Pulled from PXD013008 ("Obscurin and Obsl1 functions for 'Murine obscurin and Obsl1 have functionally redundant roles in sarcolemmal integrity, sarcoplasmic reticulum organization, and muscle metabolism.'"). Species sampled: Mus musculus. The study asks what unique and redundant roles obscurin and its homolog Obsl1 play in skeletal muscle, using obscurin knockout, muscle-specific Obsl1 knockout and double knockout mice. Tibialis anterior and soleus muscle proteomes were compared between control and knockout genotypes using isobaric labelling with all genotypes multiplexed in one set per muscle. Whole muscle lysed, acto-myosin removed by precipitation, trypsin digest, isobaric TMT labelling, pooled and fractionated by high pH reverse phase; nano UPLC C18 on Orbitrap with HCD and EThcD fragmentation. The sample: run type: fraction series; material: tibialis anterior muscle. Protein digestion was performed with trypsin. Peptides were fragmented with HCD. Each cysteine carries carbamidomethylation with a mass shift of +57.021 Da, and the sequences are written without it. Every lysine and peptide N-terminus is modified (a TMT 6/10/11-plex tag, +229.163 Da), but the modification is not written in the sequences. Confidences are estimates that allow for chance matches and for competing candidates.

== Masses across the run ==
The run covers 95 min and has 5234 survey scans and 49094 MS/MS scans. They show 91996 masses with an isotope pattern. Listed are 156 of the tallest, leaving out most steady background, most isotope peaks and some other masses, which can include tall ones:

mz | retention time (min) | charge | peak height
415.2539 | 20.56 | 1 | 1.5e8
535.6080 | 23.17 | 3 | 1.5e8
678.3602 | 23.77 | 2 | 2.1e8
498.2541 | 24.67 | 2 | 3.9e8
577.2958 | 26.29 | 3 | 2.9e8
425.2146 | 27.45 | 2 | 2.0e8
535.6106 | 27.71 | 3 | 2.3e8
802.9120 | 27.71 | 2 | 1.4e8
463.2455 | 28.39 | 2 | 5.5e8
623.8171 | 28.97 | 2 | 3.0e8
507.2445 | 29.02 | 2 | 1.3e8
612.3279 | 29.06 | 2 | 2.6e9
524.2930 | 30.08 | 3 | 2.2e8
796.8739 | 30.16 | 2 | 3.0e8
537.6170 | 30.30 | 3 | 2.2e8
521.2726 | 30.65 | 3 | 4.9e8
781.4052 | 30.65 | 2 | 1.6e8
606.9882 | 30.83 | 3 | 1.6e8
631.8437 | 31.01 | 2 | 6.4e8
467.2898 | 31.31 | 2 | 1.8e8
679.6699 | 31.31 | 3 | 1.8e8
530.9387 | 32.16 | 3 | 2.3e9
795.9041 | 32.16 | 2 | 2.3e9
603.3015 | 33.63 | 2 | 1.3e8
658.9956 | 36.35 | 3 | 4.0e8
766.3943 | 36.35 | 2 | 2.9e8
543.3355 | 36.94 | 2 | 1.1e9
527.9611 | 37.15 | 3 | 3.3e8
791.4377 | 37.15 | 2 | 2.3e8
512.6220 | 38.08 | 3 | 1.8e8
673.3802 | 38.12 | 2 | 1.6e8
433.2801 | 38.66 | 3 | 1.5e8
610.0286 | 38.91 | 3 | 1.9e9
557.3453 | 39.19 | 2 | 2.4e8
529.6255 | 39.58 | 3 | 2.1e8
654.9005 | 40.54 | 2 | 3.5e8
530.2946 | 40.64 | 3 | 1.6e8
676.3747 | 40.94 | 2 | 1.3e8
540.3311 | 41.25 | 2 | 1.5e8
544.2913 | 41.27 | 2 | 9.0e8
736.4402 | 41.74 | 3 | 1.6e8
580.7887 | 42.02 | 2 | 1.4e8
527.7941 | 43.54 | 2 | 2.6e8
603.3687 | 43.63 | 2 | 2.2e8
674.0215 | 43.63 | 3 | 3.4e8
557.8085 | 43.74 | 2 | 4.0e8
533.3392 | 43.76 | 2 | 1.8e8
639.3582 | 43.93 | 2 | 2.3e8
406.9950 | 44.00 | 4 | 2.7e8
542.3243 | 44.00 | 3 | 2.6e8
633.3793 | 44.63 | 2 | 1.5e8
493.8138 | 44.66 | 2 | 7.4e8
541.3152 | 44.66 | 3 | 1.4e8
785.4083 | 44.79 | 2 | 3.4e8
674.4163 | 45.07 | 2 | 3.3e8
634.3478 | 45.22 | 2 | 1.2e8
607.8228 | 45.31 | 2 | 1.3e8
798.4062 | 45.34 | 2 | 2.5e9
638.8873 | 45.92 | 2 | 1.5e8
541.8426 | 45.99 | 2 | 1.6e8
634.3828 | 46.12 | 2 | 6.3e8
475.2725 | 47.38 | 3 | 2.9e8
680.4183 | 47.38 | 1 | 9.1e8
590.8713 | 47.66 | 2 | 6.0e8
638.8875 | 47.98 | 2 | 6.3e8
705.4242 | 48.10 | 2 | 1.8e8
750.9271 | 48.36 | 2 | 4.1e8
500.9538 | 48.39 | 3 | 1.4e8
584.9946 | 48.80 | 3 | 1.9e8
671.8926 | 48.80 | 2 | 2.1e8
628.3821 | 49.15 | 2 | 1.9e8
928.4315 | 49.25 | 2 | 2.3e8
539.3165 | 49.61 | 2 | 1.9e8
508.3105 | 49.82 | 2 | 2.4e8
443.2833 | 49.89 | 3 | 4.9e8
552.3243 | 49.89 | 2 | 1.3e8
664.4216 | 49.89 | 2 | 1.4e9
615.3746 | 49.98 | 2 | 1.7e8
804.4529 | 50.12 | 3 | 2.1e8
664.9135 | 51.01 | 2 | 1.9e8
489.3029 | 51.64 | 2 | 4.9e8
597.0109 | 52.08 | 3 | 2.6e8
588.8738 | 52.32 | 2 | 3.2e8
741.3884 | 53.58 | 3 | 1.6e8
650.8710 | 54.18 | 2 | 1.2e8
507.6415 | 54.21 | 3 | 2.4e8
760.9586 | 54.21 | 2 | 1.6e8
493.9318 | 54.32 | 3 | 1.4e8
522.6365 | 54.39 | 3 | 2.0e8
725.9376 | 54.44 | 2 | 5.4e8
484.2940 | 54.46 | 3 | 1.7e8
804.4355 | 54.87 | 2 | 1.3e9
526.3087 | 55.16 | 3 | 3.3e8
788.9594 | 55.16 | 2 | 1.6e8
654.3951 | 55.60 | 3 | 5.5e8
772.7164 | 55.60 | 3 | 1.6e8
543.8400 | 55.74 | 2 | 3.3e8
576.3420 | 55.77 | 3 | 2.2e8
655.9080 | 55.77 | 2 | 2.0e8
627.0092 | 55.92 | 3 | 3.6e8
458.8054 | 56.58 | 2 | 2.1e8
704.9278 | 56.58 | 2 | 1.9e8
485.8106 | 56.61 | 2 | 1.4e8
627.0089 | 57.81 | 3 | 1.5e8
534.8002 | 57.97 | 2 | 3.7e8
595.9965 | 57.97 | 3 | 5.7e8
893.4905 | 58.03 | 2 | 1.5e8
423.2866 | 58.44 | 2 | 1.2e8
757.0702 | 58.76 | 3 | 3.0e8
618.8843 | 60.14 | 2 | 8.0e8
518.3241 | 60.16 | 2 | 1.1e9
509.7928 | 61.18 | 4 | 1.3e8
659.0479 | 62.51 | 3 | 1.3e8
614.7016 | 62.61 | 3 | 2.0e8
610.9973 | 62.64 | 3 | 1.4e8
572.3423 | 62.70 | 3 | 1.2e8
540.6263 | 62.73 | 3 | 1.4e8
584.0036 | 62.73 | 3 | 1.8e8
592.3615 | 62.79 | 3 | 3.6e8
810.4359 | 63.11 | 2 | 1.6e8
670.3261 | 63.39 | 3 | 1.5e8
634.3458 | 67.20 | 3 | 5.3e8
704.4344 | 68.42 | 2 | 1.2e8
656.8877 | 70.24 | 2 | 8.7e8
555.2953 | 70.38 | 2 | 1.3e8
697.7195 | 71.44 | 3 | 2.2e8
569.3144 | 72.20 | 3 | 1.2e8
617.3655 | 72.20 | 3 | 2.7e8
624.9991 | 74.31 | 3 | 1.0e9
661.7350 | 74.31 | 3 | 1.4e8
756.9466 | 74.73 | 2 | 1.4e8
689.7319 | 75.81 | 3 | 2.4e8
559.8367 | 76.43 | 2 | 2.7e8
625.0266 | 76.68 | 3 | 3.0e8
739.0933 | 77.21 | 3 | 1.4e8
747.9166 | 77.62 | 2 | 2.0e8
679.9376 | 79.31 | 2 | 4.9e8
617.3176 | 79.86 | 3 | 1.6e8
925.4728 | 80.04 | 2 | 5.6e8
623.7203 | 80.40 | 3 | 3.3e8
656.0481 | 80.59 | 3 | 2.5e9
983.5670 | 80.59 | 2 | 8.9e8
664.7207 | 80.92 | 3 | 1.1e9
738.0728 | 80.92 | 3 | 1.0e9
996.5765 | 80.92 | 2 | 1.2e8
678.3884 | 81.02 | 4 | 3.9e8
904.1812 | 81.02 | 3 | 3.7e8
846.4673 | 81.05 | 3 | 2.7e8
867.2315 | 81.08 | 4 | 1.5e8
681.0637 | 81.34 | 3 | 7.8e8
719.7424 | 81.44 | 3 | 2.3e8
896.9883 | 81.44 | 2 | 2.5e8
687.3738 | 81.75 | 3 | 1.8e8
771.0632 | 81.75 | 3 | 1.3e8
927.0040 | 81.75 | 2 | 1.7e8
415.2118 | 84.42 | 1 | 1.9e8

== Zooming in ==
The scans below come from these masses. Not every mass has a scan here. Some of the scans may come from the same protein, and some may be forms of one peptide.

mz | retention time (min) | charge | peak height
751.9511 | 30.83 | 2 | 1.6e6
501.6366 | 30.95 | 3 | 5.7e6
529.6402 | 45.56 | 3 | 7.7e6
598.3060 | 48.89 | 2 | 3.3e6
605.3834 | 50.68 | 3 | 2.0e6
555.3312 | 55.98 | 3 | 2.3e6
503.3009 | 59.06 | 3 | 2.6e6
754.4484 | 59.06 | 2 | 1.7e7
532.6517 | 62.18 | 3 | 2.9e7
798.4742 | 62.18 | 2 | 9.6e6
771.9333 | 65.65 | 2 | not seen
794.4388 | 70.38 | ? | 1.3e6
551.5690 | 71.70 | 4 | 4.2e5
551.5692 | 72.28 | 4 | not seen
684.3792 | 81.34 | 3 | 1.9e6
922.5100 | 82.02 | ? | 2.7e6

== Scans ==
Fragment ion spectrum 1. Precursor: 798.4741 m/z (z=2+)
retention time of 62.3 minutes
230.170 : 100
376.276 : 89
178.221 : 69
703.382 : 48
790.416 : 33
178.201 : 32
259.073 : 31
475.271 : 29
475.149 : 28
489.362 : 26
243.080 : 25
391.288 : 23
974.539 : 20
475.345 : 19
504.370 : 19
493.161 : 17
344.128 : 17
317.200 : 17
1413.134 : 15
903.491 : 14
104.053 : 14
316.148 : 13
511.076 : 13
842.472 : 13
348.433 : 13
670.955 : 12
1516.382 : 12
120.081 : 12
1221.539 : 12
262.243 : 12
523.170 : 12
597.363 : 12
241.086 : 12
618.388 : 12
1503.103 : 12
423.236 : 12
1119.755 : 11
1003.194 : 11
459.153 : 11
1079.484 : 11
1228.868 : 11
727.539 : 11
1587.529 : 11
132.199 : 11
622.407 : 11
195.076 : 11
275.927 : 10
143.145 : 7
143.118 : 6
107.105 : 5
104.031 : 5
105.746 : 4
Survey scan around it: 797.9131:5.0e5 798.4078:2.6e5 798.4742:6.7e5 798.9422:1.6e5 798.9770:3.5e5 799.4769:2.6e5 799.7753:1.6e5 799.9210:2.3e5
Explained peaks:
ion	m/z
y1 +K	376.276
y2 +V	475.345
y3 +F	622.407
b1 +S	317.200
b3 +AS	475.271
b5 +ID	703.382
b6 +S	790.416
b7 +L	903.491
b8 +A	974.539
int. SID	316.148
imm. F	120.081
tag ion	230.170
First choice: SASIDSLAFVK [0.99]

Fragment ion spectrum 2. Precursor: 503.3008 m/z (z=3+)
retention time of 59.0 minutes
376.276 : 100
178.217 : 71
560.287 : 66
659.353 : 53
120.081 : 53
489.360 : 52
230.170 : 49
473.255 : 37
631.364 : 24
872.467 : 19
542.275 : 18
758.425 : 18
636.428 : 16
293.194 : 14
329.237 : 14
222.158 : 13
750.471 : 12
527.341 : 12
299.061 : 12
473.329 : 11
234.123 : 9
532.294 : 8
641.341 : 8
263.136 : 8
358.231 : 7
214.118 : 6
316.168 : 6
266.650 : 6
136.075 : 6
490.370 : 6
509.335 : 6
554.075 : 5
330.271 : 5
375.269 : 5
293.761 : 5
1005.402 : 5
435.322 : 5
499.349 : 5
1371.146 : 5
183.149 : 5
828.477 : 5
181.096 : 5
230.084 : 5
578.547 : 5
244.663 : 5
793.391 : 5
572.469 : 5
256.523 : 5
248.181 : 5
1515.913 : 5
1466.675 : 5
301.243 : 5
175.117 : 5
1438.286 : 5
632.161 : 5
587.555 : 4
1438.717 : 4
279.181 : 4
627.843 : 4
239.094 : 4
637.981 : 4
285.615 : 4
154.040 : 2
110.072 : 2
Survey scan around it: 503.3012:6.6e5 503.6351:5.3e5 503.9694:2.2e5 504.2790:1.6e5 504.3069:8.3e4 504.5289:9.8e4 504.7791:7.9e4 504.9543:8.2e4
Explained peaks:
ion	m/z
y1 +K	376.276
y2 +L	489.360
y3 +F	636.428
y4 +N	750.471
b1 +Q	358.231
b2 +D	473.255
b3 +S	560.287
b4 +V	659.353
b5 +V	758.425
b6 +N	872.467
b3-H2O	542.275
b4-H2O	641.341
a3	532.294
a4	631.364
int. VN	214.118
imm. F	120.081
tag ion	230.170
First choice: QDSVVNFLK [0.99]

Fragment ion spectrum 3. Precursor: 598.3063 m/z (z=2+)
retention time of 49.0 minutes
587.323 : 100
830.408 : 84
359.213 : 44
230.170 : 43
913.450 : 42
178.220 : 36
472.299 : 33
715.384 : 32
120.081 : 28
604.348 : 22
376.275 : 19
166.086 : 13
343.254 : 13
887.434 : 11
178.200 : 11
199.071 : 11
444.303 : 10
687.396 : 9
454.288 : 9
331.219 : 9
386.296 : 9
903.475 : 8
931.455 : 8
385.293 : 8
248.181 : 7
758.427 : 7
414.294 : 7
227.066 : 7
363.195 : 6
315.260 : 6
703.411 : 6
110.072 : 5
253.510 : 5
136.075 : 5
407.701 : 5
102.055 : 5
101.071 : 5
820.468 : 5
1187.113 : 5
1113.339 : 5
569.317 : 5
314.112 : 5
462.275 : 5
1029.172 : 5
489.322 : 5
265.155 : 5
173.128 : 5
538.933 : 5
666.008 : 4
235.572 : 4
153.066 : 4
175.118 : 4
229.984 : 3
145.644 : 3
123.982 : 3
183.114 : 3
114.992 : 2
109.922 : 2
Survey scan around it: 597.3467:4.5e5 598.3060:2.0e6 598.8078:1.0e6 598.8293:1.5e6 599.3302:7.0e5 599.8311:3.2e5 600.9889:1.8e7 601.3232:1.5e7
Explained peaks:
ion	m/z
y1 +F	166.086
y2 +V	265.155
b1 +E	359.213
b2 +L	472.299
b3 +D	587.323
b4 +Q	715.384
b5 +D	830.408
b6 +T	931.455
b2-H2O	454.288
b3-H2O	569.317
b6-H2O	913.450
a1	331.219
a2	444.303
imm. Q	101.071
imm. E	102.055
imm. F	120.081
tag ion	230.170
First choice: ELDQDTVF [0.99]

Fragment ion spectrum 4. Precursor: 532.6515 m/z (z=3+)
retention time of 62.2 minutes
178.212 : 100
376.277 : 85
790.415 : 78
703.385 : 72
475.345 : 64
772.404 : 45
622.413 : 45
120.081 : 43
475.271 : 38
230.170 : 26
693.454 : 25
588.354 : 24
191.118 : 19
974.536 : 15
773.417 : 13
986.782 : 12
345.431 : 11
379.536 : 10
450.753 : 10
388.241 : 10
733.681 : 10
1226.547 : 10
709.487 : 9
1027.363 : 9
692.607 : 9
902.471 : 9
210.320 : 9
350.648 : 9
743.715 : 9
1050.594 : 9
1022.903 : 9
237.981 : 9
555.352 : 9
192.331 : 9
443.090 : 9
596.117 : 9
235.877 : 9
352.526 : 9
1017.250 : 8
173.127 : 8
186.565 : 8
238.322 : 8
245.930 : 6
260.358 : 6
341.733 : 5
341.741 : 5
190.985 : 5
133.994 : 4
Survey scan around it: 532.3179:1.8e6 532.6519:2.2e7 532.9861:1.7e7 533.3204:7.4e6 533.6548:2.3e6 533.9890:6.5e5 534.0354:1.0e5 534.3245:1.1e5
Same neutral mass as scan 1, at another charge and at about the same time. Shared peaks include scan 1's b3, b5, b6, b8, y1, y2 and y3.
Explained peaks:
ion	m/z
y1 +K	376.277
y2 +V	475.345
y3 +F	622.413
y4 +A	693.454
b2 +SA	388.241
b3 +S	475.271
b4 +I	588.354
b5 +D	703.385
b6 +S	790.415
b8 +LA	974.536
b6-H2O	772.404
imm. F	120.081
tag ion	230.170
First choice: SASIDSLAFVK [0.99]

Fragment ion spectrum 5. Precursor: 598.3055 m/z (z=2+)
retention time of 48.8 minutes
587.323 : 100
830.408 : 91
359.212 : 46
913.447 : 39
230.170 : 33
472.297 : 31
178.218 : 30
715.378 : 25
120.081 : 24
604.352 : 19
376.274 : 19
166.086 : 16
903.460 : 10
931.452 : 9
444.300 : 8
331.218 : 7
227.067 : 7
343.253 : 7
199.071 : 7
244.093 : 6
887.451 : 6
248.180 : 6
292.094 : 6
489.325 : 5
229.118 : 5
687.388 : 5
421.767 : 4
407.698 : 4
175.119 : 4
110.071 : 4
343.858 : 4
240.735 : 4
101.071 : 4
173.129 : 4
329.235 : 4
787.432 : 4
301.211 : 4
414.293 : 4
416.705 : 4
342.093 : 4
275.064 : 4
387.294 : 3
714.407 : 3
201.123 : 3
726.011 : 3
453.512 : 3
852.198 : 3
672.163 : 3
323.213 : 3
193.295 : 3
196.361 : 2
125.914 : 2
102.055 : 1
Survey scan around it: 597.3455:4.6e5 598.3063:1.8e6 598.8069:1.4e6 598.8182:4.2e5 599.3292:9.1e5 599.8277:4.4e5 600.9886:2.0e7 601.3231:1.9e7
Same precursor as scan 3 and at about the same time. The peaks in common include that scan's b1, b2, b3, b4, b5, b6 and y1.
Explained peaks:
ion	m/z
y1 +F	166.086
b1 +E	359.212
b2 +L	472.297
b3 +D	587.323
b4 +Q	715.378
b5 +D	830.408
b6 +T	931.452
b6-H2O	913.447
a1	331.218
a2	444.300
a4	687.388
a6	903.460
int. TV-CO	173.129
int. TV	201.123
int. LD	229.118
int. DQ	244.093
imm. Q	101.071
imm. E	102.055
imm. F	120.081
tag ion	230.170
First choice: ELDQDTVF [0.99]

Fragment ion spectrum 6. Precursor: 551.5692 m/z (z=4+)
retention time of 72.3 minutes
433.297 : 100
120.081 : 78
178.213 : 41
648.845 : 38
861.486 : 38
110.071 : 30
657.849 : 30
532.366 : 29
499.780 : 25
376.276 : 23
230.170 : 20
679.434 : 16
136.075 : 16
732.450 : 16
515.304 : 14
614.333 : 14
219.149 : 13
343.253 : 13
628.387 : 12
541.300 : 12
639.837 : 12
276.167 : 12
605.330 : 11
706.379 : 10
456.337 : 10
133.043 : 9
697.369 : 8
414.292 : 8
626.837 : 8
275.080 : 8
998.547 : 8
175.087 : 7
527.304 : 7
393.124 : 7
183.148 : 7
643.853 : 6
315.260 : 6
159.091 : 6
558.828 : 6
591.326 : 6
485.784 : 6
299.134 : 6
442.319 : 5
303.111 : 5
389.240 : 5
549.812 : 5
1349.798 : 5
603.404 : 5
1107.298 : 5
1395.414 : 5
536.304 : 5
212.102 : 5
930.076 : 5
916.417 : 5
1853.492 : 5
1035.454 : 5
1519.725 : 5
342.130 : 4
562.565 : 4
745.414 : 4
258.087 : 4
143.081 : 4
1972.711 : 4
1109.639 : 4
Explained peaks:
ion	m/z
y1 +K	376.276
y2 +G	433.297
y3 +V	532.366
y4 +F	679.434
b1 +I	343.253
b2 +I	456.337
b3 +F	603.404
b4 +E	732.450
b5 +E	861.486
b6 +H	998.547
b6 2+	499.780
b8 2+ +TQ	614.333
b9 2+ +S	657.849
b10 2+ +P	706.379
b7-H2O 2+	541.300
b8-H2O 2+	605.330
b9-H2O 2+	648.845
b10-H2O 2+	697.369
a1	315.260
imm. H	110.071
imm. F	120.081
tag ion	230.170
First choice: IIFEEHTQSPIFVGK [0.50]; or IIFEEHTQSPLFVGK [0.50]
The sequence fits with Ile and with Leu.

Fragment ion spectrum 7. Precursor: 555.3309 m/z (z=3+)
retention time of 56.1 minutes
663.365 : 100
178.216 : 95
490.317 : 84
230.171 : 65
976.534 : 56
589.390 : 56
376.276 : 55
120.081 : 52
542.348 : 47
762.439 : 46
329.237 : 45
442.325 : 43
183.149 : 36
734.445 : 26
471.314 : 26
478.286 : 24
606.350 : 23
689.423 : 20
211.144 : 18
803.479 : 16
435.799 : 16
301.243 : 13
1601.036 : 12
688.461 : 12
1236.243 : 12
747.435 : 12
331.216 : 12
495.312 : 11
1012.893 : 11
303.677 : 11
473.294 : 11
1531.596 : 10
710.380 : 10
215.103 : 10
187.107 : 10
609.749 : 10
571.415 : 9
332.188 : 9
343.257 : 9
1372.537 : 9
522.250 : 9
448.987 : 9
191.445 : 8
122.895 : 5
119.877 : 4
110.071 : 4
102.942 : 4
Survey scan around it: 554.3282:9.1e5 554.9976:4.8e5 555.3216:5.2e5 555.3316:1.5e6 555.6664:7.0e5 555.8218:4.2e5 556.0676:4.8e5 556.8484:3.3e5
Explained peaks:
ion	m/z
y1 +K	376.276
y2 +N	490.317
y3 +V	589.390
y4 +V	688.461
y5 +D	803.479
b1 +T	331.216
b2 +F	478.286
b3 +Q	606.350
b4 +G	663.365
b5 +V	762.439
b7 +VD	976.534
y2-NH3	473.294
a5	734.445
int. VD-CO	187.107
int. VD	215.103
imm. F	120.081
tag ion	230.171
First choice: TFQGVVDVVNK [0.99]

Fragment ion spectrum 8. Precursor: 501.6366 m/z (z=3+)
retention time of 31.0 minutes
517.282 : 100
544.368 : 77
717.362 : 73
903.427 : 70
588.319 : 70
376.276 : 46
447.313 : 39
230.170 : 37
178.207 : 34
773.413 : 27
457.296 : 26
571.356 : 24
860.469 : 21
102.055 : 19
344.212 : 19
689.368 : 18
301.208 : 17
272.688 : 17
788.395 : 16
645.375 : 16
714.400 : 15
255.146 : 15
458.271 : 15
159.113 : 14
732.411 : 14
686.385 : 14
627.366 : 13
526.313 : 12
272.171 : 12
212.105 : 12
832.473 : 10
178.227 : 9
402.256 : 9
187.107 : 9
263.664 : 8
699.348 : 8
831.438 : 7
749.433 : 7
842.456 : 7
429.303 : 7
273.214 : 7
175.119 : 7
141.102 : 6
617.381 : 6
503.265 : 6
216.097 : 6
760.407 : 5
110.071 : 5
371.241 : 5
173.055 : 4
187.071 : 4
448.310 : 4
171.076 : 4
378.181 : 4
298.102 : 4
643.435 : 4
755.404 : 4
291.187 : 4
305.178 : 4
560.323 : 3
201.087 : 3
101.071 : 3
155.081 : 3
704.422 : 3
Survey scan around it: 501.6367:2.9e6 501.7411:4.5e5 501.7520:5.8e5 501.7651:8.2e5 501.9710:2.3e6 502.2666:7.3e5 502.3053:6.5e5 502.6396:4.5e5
Explained peaks:
ion	m/z
y1 +K	376.276
y2 +A	447.313
y3 +P	544.368
y3 2+	272.688
y4 +V	643.435
b1 +N	344.212
b2 +L	457.296
b4 +ST	645.375
b5 +S	732.411
b6 +Q	860.469
b3-H2O	526.313
b4-H2O	627.366
b5-H2O	714.400
b6-H2O	842.456
a2	429.303
a4	617.381
a6	832.473
imm. Q	101.071
tag ion	230.170
First choice: NLSTSQVPAK [0.99]

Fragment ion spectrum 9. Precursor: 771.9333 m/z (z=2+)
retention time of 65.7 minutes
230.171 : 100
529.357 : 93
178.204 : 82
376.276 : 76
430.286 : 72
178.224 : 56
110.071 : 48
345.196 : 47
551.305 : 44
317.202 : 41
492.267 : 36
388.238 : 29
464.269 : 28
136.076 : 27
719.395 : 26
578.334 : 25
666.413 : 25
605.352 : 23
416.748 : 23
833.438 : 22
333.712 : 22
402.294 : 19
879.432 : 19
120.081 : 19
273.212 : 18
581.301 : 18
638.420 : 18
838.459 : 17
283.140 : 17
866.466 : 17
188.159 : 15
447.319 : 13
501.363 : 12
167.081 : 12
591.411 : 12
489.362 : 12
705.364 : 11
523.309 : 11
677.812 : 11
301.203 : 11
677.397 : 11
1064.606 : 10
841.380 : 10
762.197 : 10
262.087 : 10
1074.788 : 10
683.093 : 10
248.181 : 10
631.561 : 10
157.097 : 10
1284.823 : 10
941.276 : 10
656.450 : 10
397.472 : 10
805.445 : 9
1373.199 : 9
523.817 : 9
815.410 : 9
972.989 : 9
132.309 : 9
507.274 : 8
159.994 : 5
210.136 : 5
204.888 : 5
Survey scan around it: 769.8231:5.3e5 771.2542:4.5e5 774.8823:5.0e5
Explained peaks:
ion	m/z
y1 +K	376.276
y3 +SD	578.334
y4 +V	677.397
b1 +D	345.196
b2 +F	492.267
b3 +I	605.352
b4 +N	719.395
b5 +F	866.466
a1	317.202
a2	464.269
imm. F	120.081
tag ion	230.171
First choice: DFINFVSDK [0.99]

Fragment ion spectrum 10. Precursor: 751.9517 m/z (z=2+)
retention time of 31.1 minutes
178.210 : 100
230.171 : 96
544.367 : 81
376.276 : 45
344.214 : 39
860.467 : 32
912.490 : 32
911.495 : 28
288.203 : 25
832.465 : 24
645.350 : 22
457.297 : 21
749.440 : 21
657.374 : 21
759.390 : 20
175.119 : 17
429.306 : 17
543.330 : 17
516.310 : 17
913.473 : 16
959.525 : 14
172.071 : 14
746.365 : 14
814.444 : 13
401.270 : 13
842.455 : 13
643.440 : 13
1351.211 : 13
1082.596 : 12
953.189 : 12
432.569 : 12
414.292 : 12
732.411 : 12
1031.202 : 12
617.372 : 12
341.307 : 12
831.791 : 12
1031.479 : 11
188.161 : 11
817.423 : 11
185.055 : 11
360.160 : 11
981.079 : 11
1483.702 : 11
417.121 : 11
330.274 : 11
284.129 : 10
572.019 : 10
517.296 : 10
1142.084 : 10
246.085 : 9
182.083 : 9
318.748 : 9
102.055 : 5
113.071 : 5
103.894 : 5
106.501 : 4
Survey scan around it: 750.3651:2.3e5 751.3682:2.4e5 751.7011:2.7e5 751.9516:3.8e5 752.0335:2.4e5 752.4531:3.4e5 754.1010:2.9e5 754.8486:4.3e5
The same neutral mass as scan 8, at another charge and at about the same time. The peaks in common include that scan's b1, b2, b5, b6, y1, y3 and y4.
Explained peaks:
ion	m/z
y1 +K	376.276
y3 +PA	544.367
y4 +V	643.440
b1 +N	344.214
b2 +L	457.297
b5 +STS	732.411
b6 +Q	860.467
b6-H2O	842.455
a2	429.306
tag ion	230.171
First choice: NLSTSQVPAK [0.99]

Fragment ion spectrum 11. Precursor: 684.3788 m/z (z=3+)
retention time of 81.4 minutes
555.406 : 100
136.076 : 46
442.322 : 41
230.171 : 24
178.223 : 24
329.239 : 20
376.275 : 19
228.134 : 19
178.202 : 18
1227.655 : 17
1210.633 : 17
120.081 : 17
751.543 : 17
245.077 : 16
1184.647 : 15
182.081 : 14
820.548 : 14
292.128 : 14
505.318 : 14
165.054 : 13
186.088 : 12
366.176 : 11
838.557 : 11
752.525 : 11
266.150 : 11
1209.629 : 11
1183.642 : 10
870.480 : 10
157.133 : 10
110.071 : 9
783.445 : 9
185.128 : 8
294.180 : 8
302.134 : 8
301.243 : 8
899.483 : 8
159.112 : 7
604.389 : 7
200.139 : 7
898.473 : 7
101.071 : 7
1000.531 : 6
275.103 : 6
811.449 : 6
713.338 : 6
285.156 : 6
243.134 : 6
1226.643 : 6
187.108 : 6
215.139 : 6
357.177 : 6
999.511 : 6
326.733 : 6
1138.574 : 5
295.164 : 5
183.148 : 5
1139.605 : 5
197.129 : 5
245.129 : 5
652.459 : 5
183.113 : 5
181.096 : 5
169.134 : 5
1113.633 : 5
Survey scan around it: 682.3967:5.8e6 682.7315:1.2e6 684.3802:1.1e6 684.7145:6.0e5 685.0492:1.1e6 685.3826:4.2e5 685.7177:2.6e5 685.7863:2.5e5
Explained peaks:
ion	m/z
y1 +Y	182.081
y2 +L	295.164
b1 +V	329.239
b2 +I	442.322
b3 +L	555.406
b4 +P	652.459
b6 +VS	838.557
b6-H2O	820.548
a1	301.243
int. QVG	285.156
int. SVD	302.134
imm. Q	101.071
imm. Y	136.076
tag ion	230.171
First choice: VILPVSVDEYQVGQLY [0.99]

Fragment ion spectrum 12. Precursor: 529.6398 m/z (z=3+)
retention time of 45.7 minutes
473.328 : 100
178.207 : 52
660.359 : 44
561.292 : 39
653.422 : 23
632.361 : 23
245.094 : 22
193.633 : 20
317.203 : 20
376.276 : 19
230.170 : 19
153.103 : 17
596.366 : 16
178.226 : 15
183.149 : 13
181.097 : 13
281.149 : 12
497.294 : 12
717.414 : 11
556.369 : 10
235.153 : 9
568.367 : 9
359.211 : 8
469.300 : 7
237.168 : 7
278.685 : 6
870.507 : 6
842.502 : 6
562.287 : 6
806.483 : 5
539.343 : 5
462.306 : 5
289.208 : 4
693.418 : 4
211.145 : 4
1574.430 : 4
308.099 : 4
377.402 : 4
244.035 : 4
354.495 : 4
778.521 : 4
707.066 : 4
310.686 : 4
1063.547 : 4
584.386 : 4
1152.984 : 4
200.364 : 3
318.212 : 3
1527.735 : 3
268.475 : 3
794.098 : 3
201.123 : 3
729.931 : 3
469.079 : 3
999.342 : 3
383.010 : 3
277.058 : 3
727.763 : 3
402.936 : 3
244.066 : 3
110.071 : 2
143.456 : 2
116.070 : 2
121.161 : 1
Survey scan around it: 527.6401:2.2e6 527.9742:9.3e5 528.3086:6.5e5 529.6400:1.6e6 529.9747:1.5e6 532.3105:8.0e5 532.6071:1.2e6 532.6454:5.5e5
Explained peaks:
ion	m/z
y1 +K	376.276
y2 +P	473.328
y2 2+	237.168
y3 2+ +M[Oxidation]	310.686
y4 +P	717.414
y4 2+	359.211
b1 +S	317.203
b3 +PM[Oxidation]	561.292
b4 +V	660.359
y3-CH4SO	556.369
y3-CH4SO 2+	278.685
y4-CH4SO	653.422
b3-CH4SO	497.294
b5-CH4SO	693.418
a1	289.208
a4	632.361
tag ion	230.170
First choice: SPM[Oxidation]VPLPM[Oxidation]PK [0.99]

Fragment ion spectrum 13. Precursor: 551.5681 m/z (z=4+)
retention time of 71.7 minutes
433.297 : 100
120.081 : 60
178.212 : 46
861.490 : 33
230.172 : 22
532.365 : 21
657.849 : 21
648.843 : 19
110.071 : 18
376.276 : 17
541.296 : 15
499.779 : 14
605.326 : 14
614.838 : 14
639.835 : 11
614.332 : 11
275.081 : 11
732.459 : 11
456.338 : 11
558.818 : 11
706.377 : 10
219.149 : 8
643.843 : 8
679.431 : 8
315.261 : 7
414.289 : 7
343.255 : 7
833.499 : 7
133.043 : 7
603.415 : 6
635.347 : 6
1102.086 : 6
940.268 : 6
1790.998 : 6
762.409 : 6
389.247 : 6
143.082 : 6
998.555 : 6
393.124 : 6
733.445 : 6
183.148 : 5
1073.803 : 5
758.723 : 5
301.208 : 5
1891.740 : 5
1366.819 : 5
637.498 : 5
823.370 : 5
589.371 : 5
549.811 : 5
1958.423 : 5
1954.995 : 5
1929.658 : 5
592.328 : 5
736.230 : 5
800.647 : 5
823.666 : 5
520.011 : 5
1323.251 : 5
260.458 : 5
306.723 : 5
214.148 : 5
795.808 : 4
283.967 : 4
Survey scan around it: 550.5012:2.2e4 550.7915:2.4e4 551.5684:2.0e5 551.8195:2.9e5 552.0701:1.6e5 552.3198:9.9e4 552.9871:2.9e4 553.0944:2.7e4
Explained peaks:
ion	m/z
y1 +K	376.276
y2 +G	433.297
y3 +V	532.365
y4 +F	679.431
b1 +I	343.255
b2 +I	456.338
b5 +FEE	861.490
b6 +H	998.555
b6 2+	499.779
b8 2+ +TQ	614.332
b9 2+ +S	657.849
b10 2+ +P	706.377
b7-H2O 2+	541.296
b8-H2O 2+	605.326
b9-H2O 2+	648.843
a1	315.261
a5	833.499
imm. H	110.071
imm. F	120.081
tag ion	230.172
b8 2+ isotope	614.838
First choice: IIFEEHTQSPIFVGK [0.50]; or IIFEEHTQSPLFVGK [0.50]
The sequence fits with Ile and with Leu.

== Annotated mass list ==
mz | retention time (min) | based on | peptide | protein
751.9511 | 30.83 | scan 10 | NLSTSQVPAK | Crat
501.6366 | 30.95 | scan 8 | NLSTSQVPAK | Crat
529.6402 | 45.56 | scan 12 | SPM[Oxidation]VPLPM[Oxidation]PK | Crat
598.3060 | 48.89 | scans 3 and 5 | ELDQDTVF | Serpina1b
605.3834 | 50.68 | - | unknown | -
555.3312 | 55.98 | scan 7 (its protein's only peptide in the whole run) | TFQGVVDVVNK | Gfm2 (rests on one peptide)
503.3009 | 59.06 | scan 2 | QDSVVNFLK | Crat
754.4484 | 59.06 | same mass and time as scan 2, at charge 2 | QDSVVNFLK | Crat
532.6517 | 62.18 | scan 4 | SASIDSLAFVK | Crat
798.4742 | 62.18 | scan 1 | SASIDSLAFVK | Crat
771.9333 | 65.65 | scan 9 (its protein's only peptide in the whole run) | DFINFVSDK | Tmx1 (rests on one peptide)
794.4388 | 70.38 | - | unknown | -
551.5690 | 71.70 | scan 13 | IIFEEHTQSPIFVGK (I or L uncertain) | Serpina1b (or a close relative)
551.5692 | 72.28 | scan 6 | IIFEEHTQSPIFVGK (I or L uncertain) | Serpina1b (or a close relative)
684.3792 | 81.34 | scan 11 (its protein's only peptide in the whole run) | VILPVSVDEYQVGQLY | Pitpna (rests on one peptide)
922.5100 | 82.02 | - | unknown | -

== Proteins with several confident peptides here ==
- Scans 1, 2, 4, 8, 10 and 12: 4 peptides of Carnitine O-acetyltransferase (Crat, P47934). These scans cover residues 187-195, 370-379, 470-480 and 550-559 of its 626 residues.
- Scans 3, 5, 6 and 13: 2 peptides of Alpha-1-antitrypsin 1-2 (Serpina1b, P22599). These scans cover residues 193-200 and 392-406 of its 413 residues. 1 of the peptides could also come from a close relative.